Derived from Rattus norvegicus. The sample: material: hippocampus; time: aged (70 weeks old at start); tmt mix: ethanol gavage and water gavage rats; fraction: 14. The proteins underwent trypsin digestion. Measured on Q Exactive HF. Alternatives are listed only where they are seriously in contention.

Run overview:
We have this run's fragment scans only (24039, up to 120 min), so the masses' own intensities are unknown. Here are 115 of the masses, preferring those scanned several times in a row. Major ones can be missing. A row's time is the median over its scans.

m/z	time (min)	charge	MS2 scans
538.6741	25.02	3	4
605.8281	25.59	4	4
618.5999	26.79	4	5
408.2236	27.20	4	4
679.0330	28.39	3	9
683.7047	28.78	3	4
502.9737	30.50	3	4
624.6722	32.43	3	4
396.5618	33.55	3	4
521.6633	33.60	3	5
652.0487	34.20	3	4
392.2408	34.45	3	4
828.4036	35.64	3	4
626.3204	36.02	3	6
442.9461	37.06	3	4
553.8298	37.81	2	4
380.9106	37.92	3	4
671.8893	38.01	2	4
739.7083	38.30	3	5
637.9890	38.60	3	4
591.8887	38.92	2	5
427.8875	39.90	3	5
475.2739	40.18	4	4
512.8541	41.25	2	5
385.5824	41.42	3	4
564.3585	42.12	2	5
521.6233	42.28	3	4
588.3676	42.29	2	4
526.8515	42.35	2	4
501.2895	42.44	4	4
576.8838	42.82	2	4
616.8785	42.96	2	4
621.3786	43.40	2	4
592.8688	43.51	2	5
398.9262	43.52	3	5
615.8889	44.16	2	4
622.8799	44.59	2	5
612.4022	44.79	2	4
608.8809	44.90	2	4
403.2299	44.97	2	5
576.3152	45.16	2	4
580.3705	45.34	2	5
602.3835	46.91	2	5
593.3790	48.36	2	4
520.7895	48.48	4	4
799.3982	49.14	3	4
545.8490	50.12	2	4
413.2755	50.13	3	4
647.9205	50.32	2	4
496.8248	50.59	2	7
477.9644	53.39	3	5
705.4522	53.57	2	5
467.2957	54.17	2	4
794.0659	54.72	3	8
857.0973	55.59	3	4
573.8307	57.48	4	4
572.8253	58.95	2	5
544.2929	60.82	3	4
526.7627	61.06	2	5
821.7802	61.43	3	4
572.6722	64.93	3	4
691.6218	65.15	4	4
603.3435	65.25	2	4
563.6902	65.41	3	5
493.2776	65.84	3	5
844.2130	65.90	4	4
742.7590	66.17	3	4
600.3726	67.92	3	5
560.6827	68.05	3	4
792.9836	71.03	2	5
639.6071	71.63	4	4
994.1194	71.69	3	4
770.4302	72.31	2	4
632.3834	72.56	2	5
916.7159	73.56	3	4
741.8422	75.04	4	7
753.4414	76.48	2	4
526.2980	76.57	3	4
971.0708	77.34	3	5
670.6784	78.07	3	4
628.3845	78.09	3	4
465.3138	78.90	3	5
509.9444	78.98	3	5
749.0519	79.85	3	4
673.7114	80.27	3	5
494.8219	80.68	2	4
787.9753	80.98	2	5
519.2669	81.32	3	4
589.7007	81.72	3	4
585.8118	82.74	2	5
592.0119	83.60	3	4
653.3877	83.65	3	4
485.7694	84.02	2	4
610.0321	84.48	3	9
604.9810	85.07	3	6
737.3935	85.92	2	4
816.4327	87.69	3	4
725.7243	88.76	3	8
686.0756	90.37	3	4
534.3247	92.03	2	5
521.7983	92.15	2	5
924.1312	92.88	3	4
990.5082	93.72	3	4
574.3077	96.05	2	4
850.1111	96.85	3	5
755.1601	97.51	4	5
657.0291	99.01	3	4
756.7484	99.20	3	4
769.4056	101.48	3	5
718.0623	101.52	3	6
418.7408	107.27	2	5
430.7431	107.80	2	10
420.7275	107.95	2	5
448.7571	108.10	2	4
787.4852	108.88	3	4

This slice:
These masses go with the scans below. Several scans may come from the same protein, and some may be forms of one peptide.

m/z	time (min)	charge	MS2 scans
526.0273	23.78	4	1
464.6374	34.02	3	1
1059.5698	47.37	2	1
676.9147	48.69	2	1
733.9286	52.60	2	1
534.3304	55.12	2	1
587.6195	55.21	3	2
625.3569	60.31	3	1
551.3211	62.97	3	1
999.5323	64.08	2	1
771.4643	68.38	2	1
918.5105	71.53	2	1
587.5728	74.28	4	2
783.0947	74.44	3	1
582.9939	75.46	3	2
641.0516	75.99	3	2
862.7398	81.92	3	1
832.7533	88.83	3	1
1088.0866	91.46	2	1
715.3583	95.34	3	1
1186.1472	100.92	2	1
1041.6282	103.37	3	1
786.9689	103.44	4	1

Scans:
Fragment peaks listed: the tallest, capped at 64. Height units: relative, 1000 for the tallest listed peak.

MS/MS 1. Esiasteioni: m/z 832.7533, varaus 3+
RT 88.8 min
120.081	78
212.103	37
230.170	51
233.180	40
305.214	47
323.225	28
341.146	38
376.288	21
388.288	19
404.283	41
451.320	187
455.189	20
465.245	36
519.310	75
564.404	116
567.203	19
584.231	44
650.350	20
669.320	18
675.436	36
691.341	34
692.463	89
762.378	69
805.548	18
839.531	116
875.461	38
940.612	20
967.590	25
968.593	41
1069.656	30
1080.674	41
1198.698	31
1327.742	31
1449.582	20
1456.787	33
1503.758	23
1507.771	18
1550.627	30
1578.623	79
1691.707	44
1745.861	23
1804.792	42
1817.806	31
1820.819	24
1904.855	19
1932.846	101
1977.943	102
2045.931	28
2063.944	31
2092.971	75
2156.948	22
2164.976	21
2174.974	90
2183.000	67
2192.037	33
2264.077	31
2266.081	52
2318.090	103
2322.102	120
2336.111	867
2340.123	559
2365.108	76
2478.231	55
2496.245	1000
Fragment ions: y(1) +K[TMTpro] 451.320; y(2) +L 564.404; y(3) +Q 692.463; y(4) +L 805.548; y(6) +E[Cation:Na]L 1069.656; y(7) +E 1198.698; y(8) +E 1327.742; y(9) +E 1456.787; y(11) +C[Carbamidomethyl]E 1745.861; y(13) +MT 1977.943; y(14) +D 2092.971; b(1) +[TMTpro]-V 404.283; b(2) +D 519.310; b(3) +M 650.350; b(10) 1578.623; b(11) +L 1691.707; b(12) +L 1804.792; b(13) +Q 1932.846; b(14) +L 2045.931; y(3)-NH3 675.436; a(1) 376.288; a(10) 1550.627; a(13) 1904.855; parent 2496.245; tag ion 305.214
Putative IDs: {"[TMTpro]-VDMTC[Carbamidomethyl]EEEEELLQLK[TMTpro] with a sodium ion in place of a proton (+21.982 Da); the site is not settled": "90%"}

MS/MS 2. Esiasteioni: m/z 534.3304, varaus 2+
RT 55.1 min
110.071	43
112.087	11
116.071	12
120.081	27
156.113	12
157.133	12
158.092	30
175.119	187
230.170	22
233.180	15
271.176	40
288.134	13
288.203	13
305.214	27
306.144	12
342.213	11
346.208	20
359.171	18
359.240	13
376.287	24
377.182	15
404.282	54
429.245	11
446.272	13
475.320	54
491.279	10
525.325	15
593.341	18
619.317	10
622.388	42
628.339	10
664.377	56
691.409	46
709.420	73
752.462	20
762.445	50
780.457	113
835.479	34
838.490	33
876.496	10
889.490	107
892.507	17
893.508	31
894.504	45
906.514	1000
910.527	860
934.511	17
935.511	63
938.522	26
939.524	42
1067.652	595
Fragment ions: y(1) +R 175.119; y(2) +L 288.203; y(3) +A 359.240; y(4) +S 446.272; y(5) +F 593.341; y(6) +A 664.377; b(1) +[TMTpro]-V 404.282; b(2) +A 475.320; b(3) +F 622.388; b(4) +S 709.420; b(5) +A 780.457; y(1)-NH3 158.092; y(2)-NH3 271.176; y(3)-NH3 342.213; y(4)-NH3 429.245; b(4)-H2O 691.409; b(5)-H2O 762.445; a(1) 376.287; a(5) 752.462; parent-H2O 2+ 525.325; parent 1067.652; int AFS-H2O 288.134; int AFS 306.144; int AFSA 377.182; immonium R-NH3 112.087; immonium F 120.081; tag ion 305.214
Putative IDs: {"[TMTpro]-VAFSALR": "80%", "[TMTpro]-VAFSAIR": "15%"}

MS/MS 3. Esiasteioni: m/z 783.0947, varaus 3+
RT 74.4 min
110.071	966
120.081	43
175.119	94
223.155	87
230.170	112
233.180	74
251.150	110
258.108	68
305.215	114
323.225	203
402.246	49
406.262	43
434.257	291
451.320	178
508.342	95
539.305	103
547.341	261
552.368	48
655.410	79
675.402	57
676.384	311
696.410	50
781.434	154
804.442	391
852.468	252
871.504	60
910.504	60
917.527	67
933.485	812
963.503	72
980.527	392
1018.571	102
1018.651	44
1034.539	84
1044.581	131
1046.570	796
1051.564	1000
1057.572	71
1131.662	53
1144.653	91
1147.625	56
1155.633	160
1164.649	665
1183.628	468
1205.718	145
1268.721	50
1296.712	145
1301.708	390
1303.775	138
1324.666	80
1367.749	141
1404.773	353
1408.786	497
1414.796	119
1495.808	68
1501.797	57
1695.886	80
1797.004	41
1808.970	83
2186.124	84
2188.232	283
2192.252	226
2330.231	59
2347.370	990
Fragment ions: y(1) +R 175.119; y(3) +NL 402.246; y(4) +H 539.305; y(6) +EI 781.434; y(7) +A 852.468; y(8) +Q 980.527; y(9) +A 1051.564; y(10) +L 1164.649; y(11) +H 1301.708; y(12) +L 1414.796; b(1) +[TMTpro]-E 434.257; b(2) +I 547.341; b(3) +E 676.384; b(4) +Q 804.442; b(5) +E 933.485; b(6) +L 1046.570; b(7) +H 1183.628; b(8) +L 1296.712; b(9) +A 1367.749; b(10) +Q 1495.808; b(12) +AE 1695.886; b(13) +I 1808.970; y(8)-NH3 963.503; y(9)-NH3 1034.539; y(10)-NH3 1147.625; a(1) 406.262; a(6) 1018.571; a(7) 1155.633; a(8) 1268.721; int LH-CO 223.155; int LH 251.150; int EQ 258.108; immonium H 110.071; tag ion 305.215
Putative IDs: {"[TMTpro]-EIEQELHLAQAEIHNLR": "99%"}

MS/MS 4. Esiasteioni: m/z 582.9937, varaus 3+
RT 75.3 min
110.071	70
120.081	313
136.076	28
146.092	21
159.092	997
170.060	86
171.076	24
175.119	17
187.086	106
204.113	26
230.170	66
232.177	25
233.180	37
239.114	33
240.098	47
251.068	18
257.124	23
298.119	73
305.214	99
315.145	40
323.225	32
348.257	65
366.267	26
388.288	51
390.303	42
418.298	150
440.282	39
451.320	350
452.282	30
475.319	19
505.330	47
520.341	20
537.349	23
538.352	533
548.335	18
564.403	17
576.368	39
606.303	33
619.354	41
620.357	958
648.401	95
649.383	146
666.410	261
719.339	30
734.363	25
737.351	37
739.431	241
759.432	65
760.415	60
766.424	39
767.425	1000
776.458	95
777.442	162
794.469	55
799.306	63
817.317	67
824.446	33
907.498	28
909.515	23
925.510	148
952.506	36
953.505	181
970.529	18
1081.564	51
Fragment ions: y(1) +K[TMTpro] 451.320; y(2) +S 538.352; y(3) +Q 666.410; y(4) +Q 794.469; b(1) +[TMTpro]-L 418.298; b(2) +S 505.330; b(3) +D 620.357; b(4) +F 767.425; b(5) +W 953.505; b(6) +Q 1081.564; y(2)-H2O 520.341; y(3)-H2O 648.401; y(3)-NH3 649.383; y(4)-H2O 776.458; y(4)-NH3 777.442; a(1) 390.303; a(4) 739.431; a(5) 925.510; int QQ 257.124; int WQ 315.145; immonium F 120.081; immonium W 159.092; tag ion 305.214
Putative IDs: {"[TMTpro]-LSDFWQQSK[TMTpro]": "99%"}

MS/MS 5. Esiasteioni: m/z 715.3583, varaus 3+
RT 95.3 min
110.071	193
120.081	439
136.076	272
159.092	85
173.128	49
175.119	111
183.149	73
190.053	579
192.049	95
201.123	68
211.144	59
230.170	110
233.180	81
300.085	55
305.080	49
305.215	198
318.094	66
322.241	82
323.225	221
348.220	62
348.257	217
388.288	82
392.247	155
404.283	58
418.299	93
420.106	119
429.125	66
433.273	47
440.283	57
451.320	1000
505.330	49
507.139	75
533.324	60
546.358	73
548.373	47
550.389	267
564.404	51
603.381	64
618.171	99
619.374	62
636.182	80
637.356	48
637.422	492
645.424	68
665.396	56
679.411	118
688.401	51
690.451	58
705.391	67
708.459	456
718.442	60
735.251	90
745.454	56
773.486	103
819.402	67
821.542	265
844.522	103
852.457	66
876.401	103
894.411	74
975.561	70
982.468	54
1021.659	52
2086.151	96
Fragment ions: y(1) +K[TMTpro] 451.320; y(2) +V 550.389; y(3) +S 637.422; y(4) +A 708.459; y(5) +L 821.542; y(7) +SI 1021.659; b(1) +[Acetyl]-M[Oxidation] 190.053; b(2) +D 305.080; b(3) +D 420.106; b(4) +S 507.139; b(5) +E 636.182; b(6) +V 735.251; y(4)-H2O 690.451; b(5)-H2O 618.171; int SI-CO 173.128; int SI 201.123; int DDS-H2O 300.085; int DDS 318.094; tag ion 305.215
Putative IDs: {"[Acetyl]-M[Oxidation]DDSEVESTASILASVK[TMTpro]": "99%"}

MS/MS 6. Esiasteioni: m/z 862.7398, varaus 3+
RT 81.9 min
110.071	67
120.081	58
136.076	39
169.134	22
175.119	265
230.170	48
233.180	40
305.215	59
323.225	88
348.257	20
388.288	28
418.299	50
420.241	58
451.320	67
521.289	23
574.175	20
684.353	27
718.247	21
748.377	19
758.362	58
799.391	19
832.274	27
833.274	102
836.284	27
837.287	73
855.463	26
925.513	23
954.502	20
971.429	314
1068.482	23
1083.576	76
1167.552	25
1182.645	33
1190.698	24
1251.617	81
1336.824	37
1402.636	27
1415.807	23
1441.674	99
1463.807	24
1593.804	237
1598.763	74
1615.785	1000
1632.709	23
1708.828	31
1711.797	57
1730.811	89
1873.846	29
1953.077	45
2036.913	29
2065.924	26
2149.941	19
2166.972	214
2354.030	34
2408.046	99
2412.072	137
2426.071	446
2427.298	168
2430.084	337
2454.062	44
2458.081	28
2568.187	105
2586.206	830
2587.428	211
Fragment ions: -
Putative IDs: not identified

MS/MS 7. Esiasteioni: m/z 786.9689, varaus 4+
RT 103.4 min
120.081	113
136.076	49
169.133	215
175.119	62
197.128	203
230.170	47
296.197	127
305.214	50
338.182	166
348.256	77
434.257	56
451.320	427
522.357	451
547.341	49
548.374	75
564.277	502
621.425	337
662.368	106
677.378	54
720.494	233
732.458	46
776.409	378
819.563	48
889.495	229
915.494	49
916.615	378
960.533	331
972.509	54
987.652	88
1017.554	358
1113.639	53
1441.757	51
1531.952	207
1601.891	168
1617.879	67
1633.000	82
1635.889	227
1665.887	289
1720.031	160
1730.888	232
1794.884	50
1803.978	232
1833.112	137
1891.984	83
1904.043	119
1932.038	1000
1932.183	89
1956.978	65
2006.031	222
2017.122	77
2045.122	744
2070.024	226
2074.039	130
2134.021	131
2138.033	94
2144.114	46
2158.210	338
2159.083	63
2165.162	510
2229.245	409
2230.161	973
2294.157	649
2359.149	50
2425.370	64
Fragment ions: -
Putative IDs: unidentified

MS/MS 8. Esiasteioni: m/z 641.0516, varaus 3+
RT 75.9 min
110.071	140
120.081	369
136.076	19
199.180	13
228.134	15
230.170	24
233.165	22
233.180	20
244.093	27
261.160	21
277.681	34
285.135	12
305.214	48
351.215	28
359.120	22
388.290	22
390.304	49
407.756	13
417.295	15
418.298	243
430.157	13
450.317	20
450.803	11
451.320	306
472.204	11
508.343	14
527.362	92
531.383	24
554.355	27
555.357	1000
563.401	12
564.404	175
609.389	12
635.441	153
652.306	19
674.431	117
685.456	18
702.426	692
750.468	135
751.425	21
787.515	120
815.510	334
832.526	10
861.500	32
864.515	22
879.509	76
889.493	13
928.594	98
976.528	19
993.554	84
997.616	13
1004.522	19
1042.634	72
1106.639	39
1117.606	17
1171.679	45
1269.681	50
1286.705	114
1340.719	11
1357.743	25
Fragment ions: y(1) +K[TMTpro] 451.320; y(2) +L 564.404; y(3) +A 635.441; y(4) +D 750.468; y(5) +E 879.509; y(6) +N 993.554; y(7) +L 1106.639; b(1) +[TMTpro]-I 418.298; b(2) +H 555.357; b(3) +F 702.426; b(4) +L 815.510; b(5) +L 928.594; b(6) +N 1042.634; b(7) +E 1171.679; b(8) +D 1286.705; b(9) +A 1357.743; y(5)-H2O 861.500; y(6)-NH3 976.528; b(8)-NH3 1269.681; b(9)-NH3 1340.719; a(1) 390.304; a(2) 527.362; a(3) 674.431; a(4) 787.515; int LN 228.134; int FL-CO 233.165; int NE 244.093; int FL 261.160; int HF 285.135; int NED 359.120; int NEDA 430.157; int LNED 472.204; immonium H 110.071; immonium F 120.081; tag ion 305.214
Putative IDs: {"[TMTpro]-IHFLLNEDALK[TMTpro]": "99%"}

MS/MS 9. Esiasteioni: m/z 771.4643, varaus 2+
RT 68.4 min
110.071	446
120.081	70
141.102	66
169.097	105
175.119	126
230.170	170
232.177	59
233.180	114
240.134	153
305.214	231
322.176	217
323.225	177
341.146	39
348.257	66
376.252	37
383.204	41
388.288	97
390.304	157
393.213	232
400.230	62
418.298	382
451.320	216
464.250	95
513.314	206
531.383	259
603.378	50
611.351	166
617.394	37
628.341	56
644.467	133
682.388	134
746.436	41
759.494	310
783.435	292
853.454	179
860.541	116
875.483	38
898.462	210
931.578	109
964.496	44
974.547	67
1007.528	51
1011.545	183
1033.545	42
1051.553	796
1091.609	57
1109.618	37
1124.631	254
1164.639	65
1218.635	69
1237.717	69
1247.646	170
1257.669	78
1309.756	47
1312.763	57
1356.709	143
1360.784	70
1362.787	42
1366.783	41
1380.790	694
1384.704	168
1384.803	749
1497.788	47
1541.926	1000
Fragment ions: y(1) +K[TMTpro] 451.320; y(2) +C[Carbamidomethyl] 611.351; y(3) +A 682.388; y(4) +T 783.435; y(5) +D 898.462; y(6) +L 1011.545; y(7) +L 1124.631; b(1) +[TMTpro]-I 418.298; b(2) +L 531.383; b(3) +L 644.467; b(4) +D 759.494; b(5) +T 860.541; b(6) +A 931.578; b(7) +C[Carbamidomethyl] 1091.609; a(1) 390.304; parent 1541.926; tag ion 305.214
Putative IDs: {"[TMTpro]-ILLDTAC[Carbamidomethyl]K[TMTpro]": "99%"}

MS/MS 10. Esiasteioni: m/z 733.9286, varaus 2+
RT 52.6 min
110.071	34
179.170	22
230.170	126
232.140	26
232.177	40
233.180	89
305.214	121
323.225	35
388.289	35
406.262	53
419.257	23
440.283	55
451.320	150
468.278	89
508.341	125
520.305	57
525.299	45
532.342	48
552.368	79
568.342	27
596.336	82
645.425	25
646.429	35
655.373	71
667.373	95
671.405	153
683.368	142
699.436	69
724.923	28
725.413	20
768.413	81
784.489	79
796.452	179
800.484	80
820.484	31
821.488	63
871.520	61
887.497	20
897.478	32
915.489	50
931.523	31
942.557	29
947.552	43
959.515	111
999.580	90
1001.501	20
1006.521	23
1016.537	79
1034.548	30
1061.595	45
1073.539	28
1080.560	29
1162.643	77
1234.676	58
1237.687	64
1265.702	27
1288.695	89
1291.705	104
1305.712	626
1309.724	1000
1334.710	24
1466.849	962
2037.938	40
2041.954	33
Fragment ions: y(1) +K[TMTpro] 451.320; y(2) +T 552.368; y(3) +F 699.436; y(4) +T 800.484; y(5) +A 871.520; y(6) +A 942.557; y(7) +G 999.580; b(1) +[TMTpro]-Y 468.278; b(2) +G 525.299; b(3) +A 596.336; b(4) +A 667.373; b(5) +T 768.413; b(6) +F 915.489; b(7) +T 1016.537; b(6)-H2O 897.478; a(1) 440.283; a(3) 568.342; a(6) 887.497; parent-H2O 2+ 724.923; parent-NH3 2+ 725.413; parent 1466.849; tag ion 305.214
Putative IDs: {"[TMTpro]-YGAATFTK[TMTpro]": "99%"}

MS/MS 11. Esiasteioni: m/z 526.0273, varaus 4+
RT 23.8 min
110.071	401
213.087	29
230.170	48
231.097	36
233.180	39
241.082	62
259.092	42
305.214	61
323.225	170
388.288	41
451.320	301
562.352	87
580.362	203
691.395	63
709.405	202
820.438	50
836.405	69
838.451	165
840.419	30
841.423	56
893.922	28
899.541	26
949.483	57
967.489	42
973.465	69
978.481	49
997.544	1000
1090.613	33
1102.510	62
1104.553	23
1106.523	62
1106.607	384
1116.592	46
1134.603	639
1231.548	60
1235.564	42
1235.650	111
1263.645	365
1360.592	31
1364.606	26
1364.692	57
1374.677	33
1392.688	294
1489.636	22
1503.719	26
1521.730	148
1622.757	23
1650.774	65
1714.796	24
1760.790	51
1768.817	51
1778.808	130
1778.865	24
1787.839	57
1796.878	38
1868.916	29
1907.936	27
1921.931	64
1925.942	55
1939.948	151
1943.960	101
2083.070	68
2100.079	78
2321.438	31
Fragment ions: y(1) +K[TMTpro] 451.320; y(2) +E 580.362; y(3) +E 709.405; y(4) +E 838.451; b(8) 1263.645; b(9) +E 1392.688; b(10) +E 1521.730; b(11) +E 1650.774; y(2)-H2O 562.352; y(3)-H2O 691.395; y(4)-H2O 820.438; b(9)-H2O 1374.677; b(10)-H2O 1503.719; a(8) 1235.650; a(9) 1364.692; immonium H 110.071; tag ion 305.214
Putative IDs: {"[TMTpro]-YVLHC[Carbamidomethyl]QGTEEEK[TMTpro]": "90%"}

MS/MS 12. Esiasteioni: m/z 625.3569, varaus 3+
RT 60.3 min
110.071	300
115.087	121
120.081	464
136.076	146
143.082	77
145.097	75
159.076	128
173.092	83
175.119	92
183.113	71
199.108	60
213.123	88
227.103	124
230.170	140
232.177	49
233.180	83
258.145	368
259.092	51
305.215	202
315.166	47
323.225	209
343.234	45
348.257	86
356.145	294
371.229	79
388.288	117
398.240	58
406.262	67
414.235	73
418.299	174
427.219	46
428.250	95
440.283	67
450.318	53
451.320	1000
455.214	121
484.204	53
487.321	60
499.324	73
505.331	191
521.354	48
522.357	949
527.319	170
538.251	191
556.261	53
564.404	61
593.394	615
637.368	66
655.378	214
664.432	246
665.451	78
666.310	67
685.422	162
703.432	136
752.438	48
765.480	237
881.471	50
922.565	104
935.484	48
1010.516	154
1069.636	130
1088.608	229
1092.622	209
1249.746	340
Fragment ions: y(1) +K[TMTpro] 451.320; y(2) +A 522.357; y(3) +A 593.394; y(4) +A 664.432; y(5) +T 765.480; b(2) +TG 159.076; b(3) +V 258.145; b(4) +I 371.229; b(5) +G 428.250; b(6) +V 527.319; b(7) +Q 655.378; b(8) +P 752.438; b(9) +E 881.471; b(10) +E 1010.516; y(2)-NH3 505.331; b(7)-H2O 637.368; a(4) 343.234; a(6) 499.324; int AA-CO 115.087; int AA 143.082; int TA-CO 145.097; int TA 173.092; int PE-CO 199.108; int PE 227.103; int EE 259.092; int TAAA 315.166; int PEE 356.145; int IGVQ 398.240; int PEEV 455.214; int QPEE 484.204; int PEEVT 556.261; tag ion 305.215
Putative IDs: {"TGVIGVQPEEVTAAAK[TMTpro]": "99%"}

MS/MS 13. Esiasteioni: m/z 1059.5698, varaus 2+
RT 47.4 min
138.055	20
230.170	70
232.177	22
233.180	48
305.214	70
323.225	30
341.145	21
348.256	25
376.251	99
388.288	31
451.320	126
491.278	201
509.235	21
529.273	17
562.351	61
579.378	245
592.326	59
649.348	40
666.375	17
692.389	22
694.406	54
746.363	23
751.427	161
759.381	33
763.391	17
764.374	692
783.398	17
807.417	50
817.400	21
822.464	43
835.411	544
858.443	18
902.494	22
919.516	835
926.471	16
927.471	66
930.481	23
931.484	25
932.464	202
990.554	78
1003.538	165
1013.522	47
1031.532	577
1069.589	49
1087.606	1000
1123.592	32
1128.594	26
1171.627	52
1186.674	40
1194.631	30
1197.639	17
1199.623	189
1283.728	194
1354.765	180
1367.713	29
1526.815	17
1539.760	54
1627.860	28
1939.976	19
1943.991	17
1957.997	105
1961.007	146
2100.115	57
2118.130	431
Fragment ions: y(1) +K[TMTpro] 451.320; y(2) +Q 579.378; y(3) +D 694.406; y(4) +G 751.427; y(5) +A 822.464; y(6) +P 919.516; y(7) +A 990.554; y(8) +P 1087.606; y(9) +V 1186.674; y(10) +P 1283.728; y(11) +A 1354.765; y(13) +GD 1526.815; y(14) +T 1627.860; b(1) +[TMTpro]-A 376.251; b(2) +D 491.278; b(3) +T 592.326; b(4) +G 649.348; b(5) +D 764.374; b(6) +A 835.411; b(7) +P 932.464; b(8) +V 1031.532; b(9) +P 1128.594; b(10) +A 1199.623; b(12) +PA 1367.713; b(14) +GD 1539.760; y(2)-NH3 562.351; y(6)-NH3 902.494; y(8)-H2O 1069.589; b(5)-H2O 746.363; b(6)-H2O 817.400; b(8)-H2O 1013.522; a(1) 348.256; a(6) 807.417; a(8) 1003.538; a(10) 1171.627; parent 2118.130; int GDAP 341.145; int PAPAGD 509.235; tag ion 305.214
Putative IDs: {"[TMTpro]-ADTGDAPVPAPAGDQK[TMTpro]": "99%"}

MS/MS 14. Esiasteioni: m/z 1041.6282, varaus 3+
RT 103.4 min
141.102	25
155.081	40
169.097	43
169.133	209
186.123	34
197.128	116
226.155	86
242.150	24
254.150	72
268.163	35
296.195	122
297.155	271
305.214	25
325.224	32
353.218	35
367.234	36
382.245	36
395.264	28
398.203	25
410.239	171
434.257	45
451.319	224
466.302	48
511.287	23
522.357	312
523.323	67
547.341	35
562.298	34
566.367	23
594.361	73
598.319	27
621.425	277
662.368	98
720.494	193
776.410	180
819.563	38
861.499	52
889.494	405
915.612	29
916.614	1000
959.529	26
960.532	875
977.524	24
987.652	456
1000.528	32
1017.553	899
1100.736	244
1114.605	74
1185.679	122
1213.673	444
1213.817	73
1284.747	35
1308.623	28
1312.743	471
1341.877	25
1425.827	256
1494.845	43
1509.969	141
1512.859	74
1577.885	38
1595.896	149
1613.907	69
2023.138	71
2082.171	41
Fragment ions: y(1) +K[TMTpro] 451.319; y(2) +A 522.357; y(3) +V 621.425; y(4) +V 720.494; y(5) +V 819.563; y(6) +P 916.614; y(7) +A 987.652; y(8) +I 1100.736; y(9) +L 1213.817; y(10) +Q 1341.877; y(12) +PA 1509.969; b(1) +[TMTpro]-E 434.257; b(2) +I 547.341; b(3) +D 662.368; b(4) +N 776.410; b(5) +L 889.494; b(6) +A 960.532; b(7) +G 1017.553; b(8) +P 1114.605; b(9) +V 1213.673; b(10) +V 1312.743; b(11) +L 1425.827; b(12) +S 1512.859; b(13) +T 1613.907; b(17) 2023.138; b(7)-NH3 1000.528; b(12)-H2O 1494.845; b(13)-H2O 1595.896; a(5) 861.499; a(9) 1185.679; a(10) 1284.747; int PA-CO 141.102; int GP 155.081; int PA 169.097; int PV-CO 169.133; int PV 197.128; int QL 242.150; int GPV 254.150; int PVV 296.195; int PAQ 297.155; int GPVV 353.218; int APVV 367.234; int LIAP 395.264; int TPAQ 398.203; int PAQL 410.239; int PVVVA 466.302; int PAQLI 523.323; int PAQLIA 594.361; tag ion 305.214
Putative IDs: {"[TMTpro]-EIDNLAGPVVLSTPAQLIAPVVVAK[TMTpro]": "99%"}

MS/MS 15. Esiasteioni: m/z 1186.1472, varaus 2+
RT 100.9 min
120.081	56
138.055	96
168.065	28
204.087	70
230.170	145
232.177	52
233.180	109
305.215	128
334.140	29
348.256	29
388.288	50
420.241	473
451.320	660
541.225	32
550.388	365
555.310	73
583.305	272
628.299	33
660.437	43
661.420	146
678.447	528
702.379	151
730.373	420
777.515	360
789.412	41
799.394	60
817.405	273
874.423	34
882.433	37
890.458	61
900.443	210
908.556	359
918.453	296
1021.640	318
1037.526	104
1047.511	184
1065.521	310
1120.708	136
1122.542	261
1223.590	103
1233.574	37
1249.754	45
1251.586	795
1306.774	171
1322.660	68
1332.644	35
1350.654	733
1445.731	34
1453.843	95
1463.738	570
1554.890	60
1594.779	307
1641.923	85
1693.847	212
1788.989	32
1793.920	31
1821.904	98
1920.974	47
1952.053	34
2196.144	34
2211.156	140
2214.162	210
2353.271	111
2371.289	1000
Fragment ions: y(1) +K[TMTpro] 451.320; y(2) +V 550.388; y(3) +Q 678.447; y(4) +V 777.515; y(5) +M 908.556; y(6) +L 1021.640; y(7) +V 1120.708; y(8) +E 1249.754; y(9) +G 1306.774; y(10) +F 1453.843; y(11) +T 1554.890; y(12) +S 1641.923; y(13) +F 1788.989; y(14) +Y 1952.053; b(1) +[TMTpro]-D 420.241; b(2) +Y 583.305; b(3) +F 730.373; b(4) +S 817.405; b(5) +T 918.453; b(6) +F 1065.521; b(7) +G 1122.542; b(8) +E 1251.586; b(9) +V 1350.654; b(10) +L 1463.738; b(11) +M 1594.779; b(12) +V 1693.847; b(13) +Q 1821.904; b(14) +V 1920.974; y(3)-H2O 660.437; y(3)-NH3 661.420; b(4)-H2O 799.394; b(5)-H2O 900.443; b(6)-H2O 1047.511; b(8)-H2O 1233.574; b(9)-H2O 1332.644; b(10)-H2O 1445.731; a(2) 555.310; a(3) 702.379; a(4) 789.412; a(5) 890.458; a(6) 1037.526; a(8) 1223.590; a(9) 1322.660; a(13) 1793.920; parent 2371.289; int FGE 334.140; immonium F 120.081; tag ion 305.215
Putative IDs: {"[TMTpro]-DYFSTFGEVLMVQVK[TMTpro]": "99%"}

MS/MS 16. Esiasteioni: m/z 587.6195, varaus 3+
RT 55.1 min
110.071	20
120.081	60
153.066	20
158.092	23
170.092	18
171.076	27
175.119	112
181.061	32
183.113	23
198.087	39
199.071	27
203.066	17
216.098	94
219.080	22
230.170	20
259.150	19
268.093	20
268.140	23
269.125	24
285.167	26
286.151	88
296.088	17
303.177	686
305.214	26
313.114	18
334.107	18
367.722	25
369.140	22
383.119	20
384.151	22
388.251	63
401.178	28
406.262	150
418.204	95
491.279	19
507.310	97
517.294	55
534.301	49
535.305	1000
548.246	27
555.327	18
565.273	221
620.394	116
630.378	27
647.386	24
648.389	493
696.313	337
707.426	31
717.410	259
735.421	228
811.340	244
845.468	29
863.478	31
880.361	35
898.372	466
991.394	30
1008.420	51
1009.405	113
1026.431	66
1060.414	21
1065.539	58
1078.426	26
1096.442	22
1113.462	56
Fragment ions: y(1) +R 175.119; y(2) +Q 303.177; y(3) +D 418.204; y(4) +F 565.273; y(5) +M 696.313; y(6) +D 811.340; y(7) +S 898.372; y(8) +Q 1026.431; y(9) +S 1113.462; b(1) +[TMTpro]-T 406.262; b(2) +E 535.305; b(3) +L 648.389; b(4) +S 735.421; b(5) +Q 863.478; b(7) +SD 1065.539; y(1)-NH3 158.092; y(2)-H2O 285.167; y(2)-NH3 286.151; y(3)-NH3 401.178; y(4)-NH3 548.246; y(7)-H2O 880.361; y(8)-H2O 1008.420; y(8)-NH3 1009.405; y(9)-NH3 1096.442; b(2)-H2O 517.294; b(3)-H2O 630.378; b(4)-H2O 717.410; b(5)-H2O 845.468; a(2) 507.310; a(3) 620.394; a(4) 707.426; int SQ-H2O 198.087; int SD 203.066; int SQ 216.098; int SDM 334.107; immonium F 120.081; tag ion 305.214
Putative IDs: {"[TMTpro]-TELSQSDMFDQR": "99%"}

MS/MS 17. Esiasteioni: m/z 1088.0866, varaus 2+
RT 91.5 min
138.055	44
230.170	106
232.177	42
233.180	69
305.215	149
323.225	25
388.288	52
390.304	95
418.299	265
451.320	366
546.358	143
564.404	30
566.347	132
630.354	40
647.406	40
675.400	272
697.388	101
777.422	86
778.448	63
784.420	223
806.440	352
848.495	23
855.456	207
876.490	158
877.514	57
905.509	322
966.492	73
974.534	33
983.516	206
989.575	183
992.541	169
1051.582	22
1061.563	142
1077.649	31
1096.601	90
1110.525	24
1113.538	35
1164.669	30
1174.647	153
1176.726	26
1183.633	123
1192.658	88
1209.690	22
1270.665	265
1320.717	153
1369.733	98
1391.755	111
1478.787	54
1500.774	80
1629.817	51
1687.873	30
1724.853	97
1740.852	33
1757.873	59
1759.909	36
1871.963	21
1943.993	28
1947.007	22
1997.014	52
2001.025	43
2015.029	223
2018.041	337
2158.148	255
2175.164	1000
Fragment ions: y(1) +K[TMTpro] 451.320; y(2) +D 566.347; y(3) +M 697.388; y(4) +S 784.420; y(5) +A 855.456; y(6) +Q 983.516; y(7) +I 1096.601; y(8) +S 1183.633; y(9) +S 1270.665; y(10) +V 1369.733; y(11) +M 1500.774; y(12) +E 1629.817; y(13) +Q 1757.873; b(1) +[TMTpro]-L 418.299; b(2) +Q 546.358; b(3) +E 675.400; b(4) +M 806.440; b(5) +V 905.509; b(6) +S 992.541; b(8) +SI 1192.658; b(9) +Q 1320.717; b(10) +A 1391.755; b(11) +S 1478.787; b(13) +MD 1724.853; y(6)-NH3 966.492; y(13)-NH3 1740.852; b(6)-H2O 974.534; b(7)-H2O 1061.563; b(8)-H2O 1174.647; a(1) 390.304; a(3) 647.406; a(4) 778.448; a(5) 877.514; a(8) 1164.669; parent 2175.164; tag ion 305.215
Putative IDs: {"[TMTpro]-LQEMVSSIQASMDK[TMTpro]": "99%"}

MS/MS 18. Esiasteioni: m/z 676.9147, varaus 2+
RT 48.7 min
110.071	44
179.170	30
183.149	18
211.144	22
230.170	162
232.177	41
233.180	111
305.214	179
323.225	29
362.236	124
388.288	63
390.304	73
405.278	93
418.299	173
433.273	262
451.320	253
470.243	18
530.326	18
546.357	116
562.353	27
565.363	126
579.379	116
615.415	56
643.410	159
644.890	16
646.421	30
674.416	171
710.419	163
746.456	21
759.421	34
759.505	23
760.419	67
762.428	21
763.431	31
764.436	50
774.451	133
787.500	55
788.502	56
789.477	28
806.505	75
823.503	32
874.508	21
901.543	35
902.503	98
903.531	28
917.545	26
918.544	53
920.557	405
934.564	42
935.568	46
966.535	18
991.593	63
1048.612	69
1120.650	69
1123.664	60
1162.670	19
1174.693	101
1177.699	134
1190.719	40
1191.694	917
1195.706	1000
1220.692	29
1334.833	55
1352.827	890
Fragment ions: y(1) +K[TMTpro] 451.320; y(2) +Q 579.379; y(3) +M 710.419; y(4) +L 823.503; y(5) +P 920.557; y(6) +A 991.593; b(1) +[TMTpro]-G 362.236; b(2) +A 433.273; b(3) +P 530.326; b(4) +L 643.410; b(5) +M 774.451; b(6) +Q 902.503; y(2)-NH3 562.353; y(5)-NH3 903.531; a(2) 405.278; a(4) 615.415; a(5) 746.456; a(6) 874.508; parent 1352.827; int PLMQ 470.243; tag ion 305.214
Putative IDs: {"[TMTpro]-GAPLMQK[TMTpro]": "99%"}

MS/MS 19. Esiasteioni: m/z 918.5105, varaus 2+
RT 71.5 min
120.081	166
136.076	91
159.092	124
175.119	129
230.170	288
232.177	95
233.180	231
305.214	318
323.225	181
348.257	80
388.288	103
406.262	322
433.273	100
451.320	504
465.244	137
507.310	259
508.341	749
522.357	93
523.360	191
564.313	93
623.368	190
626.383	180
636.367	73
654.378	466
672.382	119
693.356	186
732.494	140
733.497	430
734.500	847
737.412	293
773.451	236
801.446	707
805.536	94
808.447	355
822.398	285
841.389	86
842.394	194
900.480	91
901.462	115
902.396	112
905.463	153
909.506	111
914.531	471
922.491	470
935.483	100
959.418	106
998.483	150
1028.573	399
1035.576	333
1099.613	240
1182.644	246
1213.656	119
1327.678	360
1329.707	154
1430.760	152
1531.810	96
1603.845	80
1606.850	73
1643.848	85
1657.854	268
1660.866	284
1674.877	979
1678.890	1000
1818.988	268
Fragment ions: y(1) +K[TMTpro] 451.320; y(2) +G 508.341; y(3) +D 623.368; y(4) +N 737.412; y(5) +A 808.447; y(6) +N 922.491; y(7) +L 1035.576; y(8) +F 1182.644; y(9) +F 1329.707; y(10) +T 1430.760; b(1) +[TMTpro]-T 406.262; b(2) +T 507.310; b(3) +F 654.378; b(4) +F 801.446; b(5) +L 914.531; b(6) +N 1028.573; b(7) +A 1099.613; b(8) +N 1213.656; y(6)-NH3 905.463; b(3)-H2O 636.367; a(3) 626.383; a(4) 773.451; parent-H2O 2+ 909.506; immonium F 120.081; tag ion 305.214
Putative IDs: {"[TMTpro]-TTFFLNANDGK[TMTpro]": "99%"}

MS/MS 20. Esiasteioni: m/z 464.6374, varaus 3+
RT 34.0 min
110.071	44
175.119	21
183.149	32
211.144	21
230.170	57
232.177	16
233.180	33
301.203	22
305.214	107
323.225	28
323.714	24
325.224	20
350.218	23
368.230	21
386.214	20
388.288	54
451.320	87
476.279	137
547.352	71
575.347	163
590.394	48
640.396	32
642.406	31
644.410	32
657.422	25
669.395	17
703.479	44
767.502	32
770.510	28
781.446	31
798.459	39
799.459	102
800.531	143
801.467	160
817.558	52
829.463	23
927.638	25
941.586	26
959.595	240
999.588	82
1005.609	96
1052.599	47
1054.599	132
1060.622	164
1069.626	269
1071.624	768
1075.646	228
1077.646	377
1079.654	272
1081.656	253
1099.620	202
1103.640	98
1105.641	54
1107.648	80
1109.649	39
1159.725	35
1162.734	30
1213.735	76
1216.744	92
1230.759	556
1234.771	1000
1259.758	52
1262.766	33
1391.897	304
Fragment ions: y(1) +K[TMTpro] 451.320; y(4) +PLR 817.558; y(6) 3+ +GV 325.224; b(3) +[TMTpro]-GGG 476.279; b(4) +V 575.347; b(7) +PLR 941.586; y(2)-NH3 590.394; y(3)-NH3 703.479; y(4)-NH3 800.531; a(4) 547.352; parent 1391.897; tag ion 305.214
Putative IDs: {"[TMTpro]-GGGVPLRK[TMTpro]": "90%"}

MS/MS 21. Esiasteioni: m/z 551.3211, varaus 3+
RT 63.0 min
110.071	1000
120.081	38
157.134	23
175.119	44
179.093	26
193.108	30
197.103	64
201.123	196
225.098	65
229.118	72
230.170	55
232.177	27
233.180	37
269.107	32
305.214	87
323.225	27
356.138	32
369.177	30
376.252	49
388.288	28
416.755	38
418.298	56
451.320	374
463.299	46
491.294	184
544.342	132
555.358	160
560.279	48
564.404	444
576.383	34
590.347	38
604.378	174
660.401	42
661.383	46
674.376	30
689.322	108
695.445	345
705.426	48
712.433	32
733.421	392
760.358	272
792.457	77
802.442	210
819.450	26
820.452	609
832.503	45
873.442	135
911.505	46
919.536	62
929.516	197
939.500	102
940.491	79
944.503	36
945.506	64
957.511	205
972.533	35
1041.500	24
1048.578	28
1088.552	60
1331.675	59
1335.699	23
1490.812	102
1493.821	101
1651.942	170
Fragment ions: y(1) +K[TMTpro] 451.320; y(2) +L 564.404; y(3) +M 695.445; y(4) +H 832.503; y(4) 2+ 416.755; y(5) +S 919.536; y(6) +E 1048.578; b(1) +[TMTpro]-W 491.294; b(2) +L 604.378; b(3) +E 733.421; b(4) +S 820.452; b(5) +H 957.511; b(6) +M 1088.552; b(4)-H2O 802.442; b(5)-H2O 939.500; a(1) 463.299; a(2) 576.383; a(3) 705.426; a(4) 792.457; a(5) 929.516; parent 1651.942; int SH-CO 197.103; int SH 225.098; int HM 269.107; int SHM 356.138; immonium H 110.071; tag ion 305.214
Putative IDs: {"[TMTpro]-WLESHMLK[TMTpro]": "99%"}

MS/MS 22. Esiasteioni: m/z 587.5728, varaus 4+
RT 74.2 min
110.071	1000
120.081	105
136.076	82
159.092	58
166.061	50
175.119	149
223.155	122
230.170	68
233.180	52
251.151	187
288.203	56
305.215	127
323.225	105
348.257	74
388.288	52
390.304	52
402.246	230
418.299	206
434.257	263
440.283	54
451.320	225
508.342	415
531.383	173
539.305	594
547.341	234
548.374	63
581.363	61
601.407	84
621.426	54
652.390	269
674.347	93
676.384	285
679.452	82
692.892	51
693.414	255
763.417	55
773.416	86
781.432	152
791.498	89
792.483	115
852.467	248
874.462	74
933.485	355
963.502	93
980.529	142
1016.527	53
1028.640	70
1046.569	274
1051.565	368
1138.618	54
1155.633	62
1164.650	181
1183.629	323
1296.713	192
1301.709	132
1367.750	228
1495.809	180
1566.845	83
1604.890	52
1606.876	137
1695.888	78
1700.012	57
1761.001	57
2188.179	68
The same neutral mass as scan 3, in a different charge state and at about the same time. The peaks in common include scan 3's y(3), y(4), y(6), y(7), y(8), y(9), y(10) and y(11).
Fragment ions: y(1) +R 175.119; y(2) +L 288.203; y(3) +N 402.246; y(4) +H 539.305; y(5) +I 652.390; y(6) +E 781.432; y(7) +A 852.467; y(8) +Q 980.529; y(9) +A 1051.565; y(10) +L 1164.650; y(11) +H 1301.709; b(1) +[TMTpro]-E 434.257; b(2) +I 547.341; b(3) +E 676.384; b(5) +QE 933.485; b(6) +L 1046.569; b(7) +H 1183.629; b(8) +L 1296.713; b(9) +A 1367.750; b(10) +Q 1495.809; b(11) +A 1566.845; b(12) +E 1695.888; y(6)-H2O 763.417; y(8)-NH3 963.502; a(7) 1155.633; int LH-CO 223.155; int LH 251.151; immonium H 110.071; tag ion 305.215
Putative IDs: {"[TMTpro]-EIEQELHLAQAEIHNLR": "99%"}

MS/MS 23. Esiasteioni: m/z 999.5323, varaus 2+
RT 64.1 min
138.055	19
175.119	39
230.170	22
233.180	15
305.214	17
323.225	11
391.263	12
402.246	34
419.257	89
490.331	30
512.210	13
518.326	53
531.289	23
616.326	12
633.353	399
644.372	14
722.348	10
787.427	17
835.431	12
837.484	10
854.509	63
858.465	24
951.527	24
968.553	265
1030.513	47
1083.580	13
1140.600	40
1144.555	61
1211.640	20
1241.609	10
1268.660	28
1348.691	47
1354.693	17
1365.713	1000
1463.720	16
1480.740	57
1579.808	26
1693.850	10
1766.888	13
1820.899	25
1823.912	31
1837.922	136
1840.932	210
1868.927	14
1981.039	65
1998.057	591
Fragment ions: y(1) +R 175.119; y(3) +QV 402.246; y(4) +E 531.289; y(5) +I 644.372; y(7) +PL 854.509; y(8) +N 968.553; y(9) +D 1083.580; y(10) +G 1140.600; y(11) +A 1211.640; y(12) +G 1268.660; y(13) +P 1365.713; y(14) +D 1480.740; y(15) +V 1579.808; b(1) +[TMTpro]-N 419.257; b(2) +V 518.326; b(3) +D 633.353; b(5) +PG 787.427; b(6) +A 858.465; b(8) +GD 1030.513; b(9) +N 1144.555; b(10) +P 1241.609; b(11) +L 1354.693; y(7)-NH3 837.484; y(8)-NH3 951.527; y(13)-NH3 1348.691; y(14)-NH3 1463.720; b(3)-NH3 616.326; a(1) 391.263; a(2) 490.331; parent 1998.057; int PGAGDN 512.210; tag ion 305.214
Putative IDs: {"[TMTpro]-NVDPGAGDNPLIEQVR": "99%"}

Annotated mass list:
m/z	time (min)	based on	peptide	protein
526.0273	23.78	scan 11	[TMTpro]-YVLHC[Carbamidomethyl]QGTEEEK[TMTpro]	Etf1
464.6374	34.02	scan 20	[TMTpro]-GGGVPLRK[TMTpro]	Pdk2 (or a close relative)
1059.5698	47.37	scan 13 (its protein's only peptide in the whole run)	[TMTpro]-ADTGDAPVPAPAGDQK[TMTpro]	Nucb1 (rests on one peptide)
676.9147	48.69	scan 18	[TMTpro]-GAPLMQK[TMTpro]	Ctnnd1
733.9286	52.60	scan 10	[TMTpro]-YGAATFTK[TMTpro]	A1m
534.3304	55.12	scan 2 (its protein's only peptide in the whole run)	[TMTpro]-VAFSALR (I or L uncertain)	C1qb (or a close relative) (rests on one peptide)
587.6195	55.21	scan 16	[TMTpro]-TELSQSDMFDQR	Etf1
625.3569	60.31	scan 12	TGVIGVQPEEVTAAAK[TMTpro]	Vcpip1
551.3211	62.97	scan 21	[TMTpro]-WLESHMLK[TMTpro]	Ccdc136
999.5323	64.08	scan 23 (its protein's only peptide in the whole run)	[TMTpro]-NVDPGAGDNPLIEQVR	Elp5 (rests on one peptide)
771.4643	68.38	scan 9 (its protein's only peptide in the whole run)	[TMTpro]-ILLDTAC[Carbamidomethyl]K[TMTpro]	Wdr81 (rests on one peptide)
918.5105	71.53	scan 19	[TMTpro]-TTFFLNANDGK[TMTpro]	Nbea
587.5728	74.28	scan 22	[TMTpro]-EIEQELHLAQAEIHNLR	Ccdc136
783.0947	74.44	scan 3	[TMTpro]-EIEQELHLAQAEIHNLR	Ccdc136
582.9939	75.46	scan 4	[TMTpro]-LSDFWQQSK[TMTpro]	Ubash3b
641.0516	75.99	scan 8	[TMTpro]-IHFLLNEDALK[TMTpro]	A1m
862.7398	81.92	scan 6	unassigned	-
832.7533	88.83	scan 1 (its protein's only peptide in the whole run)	[TMTpro]-VDMTC[Carbamidomethyl]EEEEELLQLK[TMTpro] plus a sodium ion in place of a proton (+21.982 Da), site not determined	Fkbp8 (rests on one peptide)
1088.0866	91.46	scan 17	[TMTpro]-LQEMVSSIQASMDK[TMTpro]	Vcpip1
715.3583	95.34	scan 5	[Acetyl]-M[Oxidation]DDSEVESTASILASVK[TMTpro]	Ctnnd1
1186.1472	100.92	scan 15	[TMTpro]-DYFSTFGEVLMVQVK[TMTpro]	Tardbp
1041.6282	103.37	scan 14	[TMTpro]-EIDNLAGPVVLSTPAQLIAPVVVAK[TMTpro]	Nbea
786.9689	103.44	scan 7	unassigned	-

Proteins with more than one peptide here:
- Scans 3, 21 and 22: 2 peptides of Coiled-coil domain containing 136 (Ccdc136, D4AAR7). These scans cover residues 250-266 and 380-387 of its 1249 residues.
- Scans 5 and 18: 2 peptides of Catenin delta 1 (Ctnnd1, A0A8I5ZVG2). These scans cover residues 1-17 and 931-937 of its 938 residues.
- Scans 8 and 10: 2 peptides of Alpha-1-macroglobulin (A1m, Q63041). These scans cover residues 477-487 and 1287-1294 of its 1500 residues.
- Scans 11 and 16: 2 peptides of Eukaryotic peptide chain release factor subunit 1 (Etf1, Q5U2Q7). These scans cover residues 234-245 and 331-342 of its 437 residues.
- Scans 12 and 17: 2 peptides of Deubiquitinating protein VCPIP1 (Vcpip1, Q8CF97). These scans cover residues 442-457 and 1108-1121 of its 1221 residues.
- Scans 14 and 19: 2 peptides of Neurobeachin (Nbea, A0A8I6AP41). These scans cover residues 2133-2157 and 2385-2395 of its 2956 residues.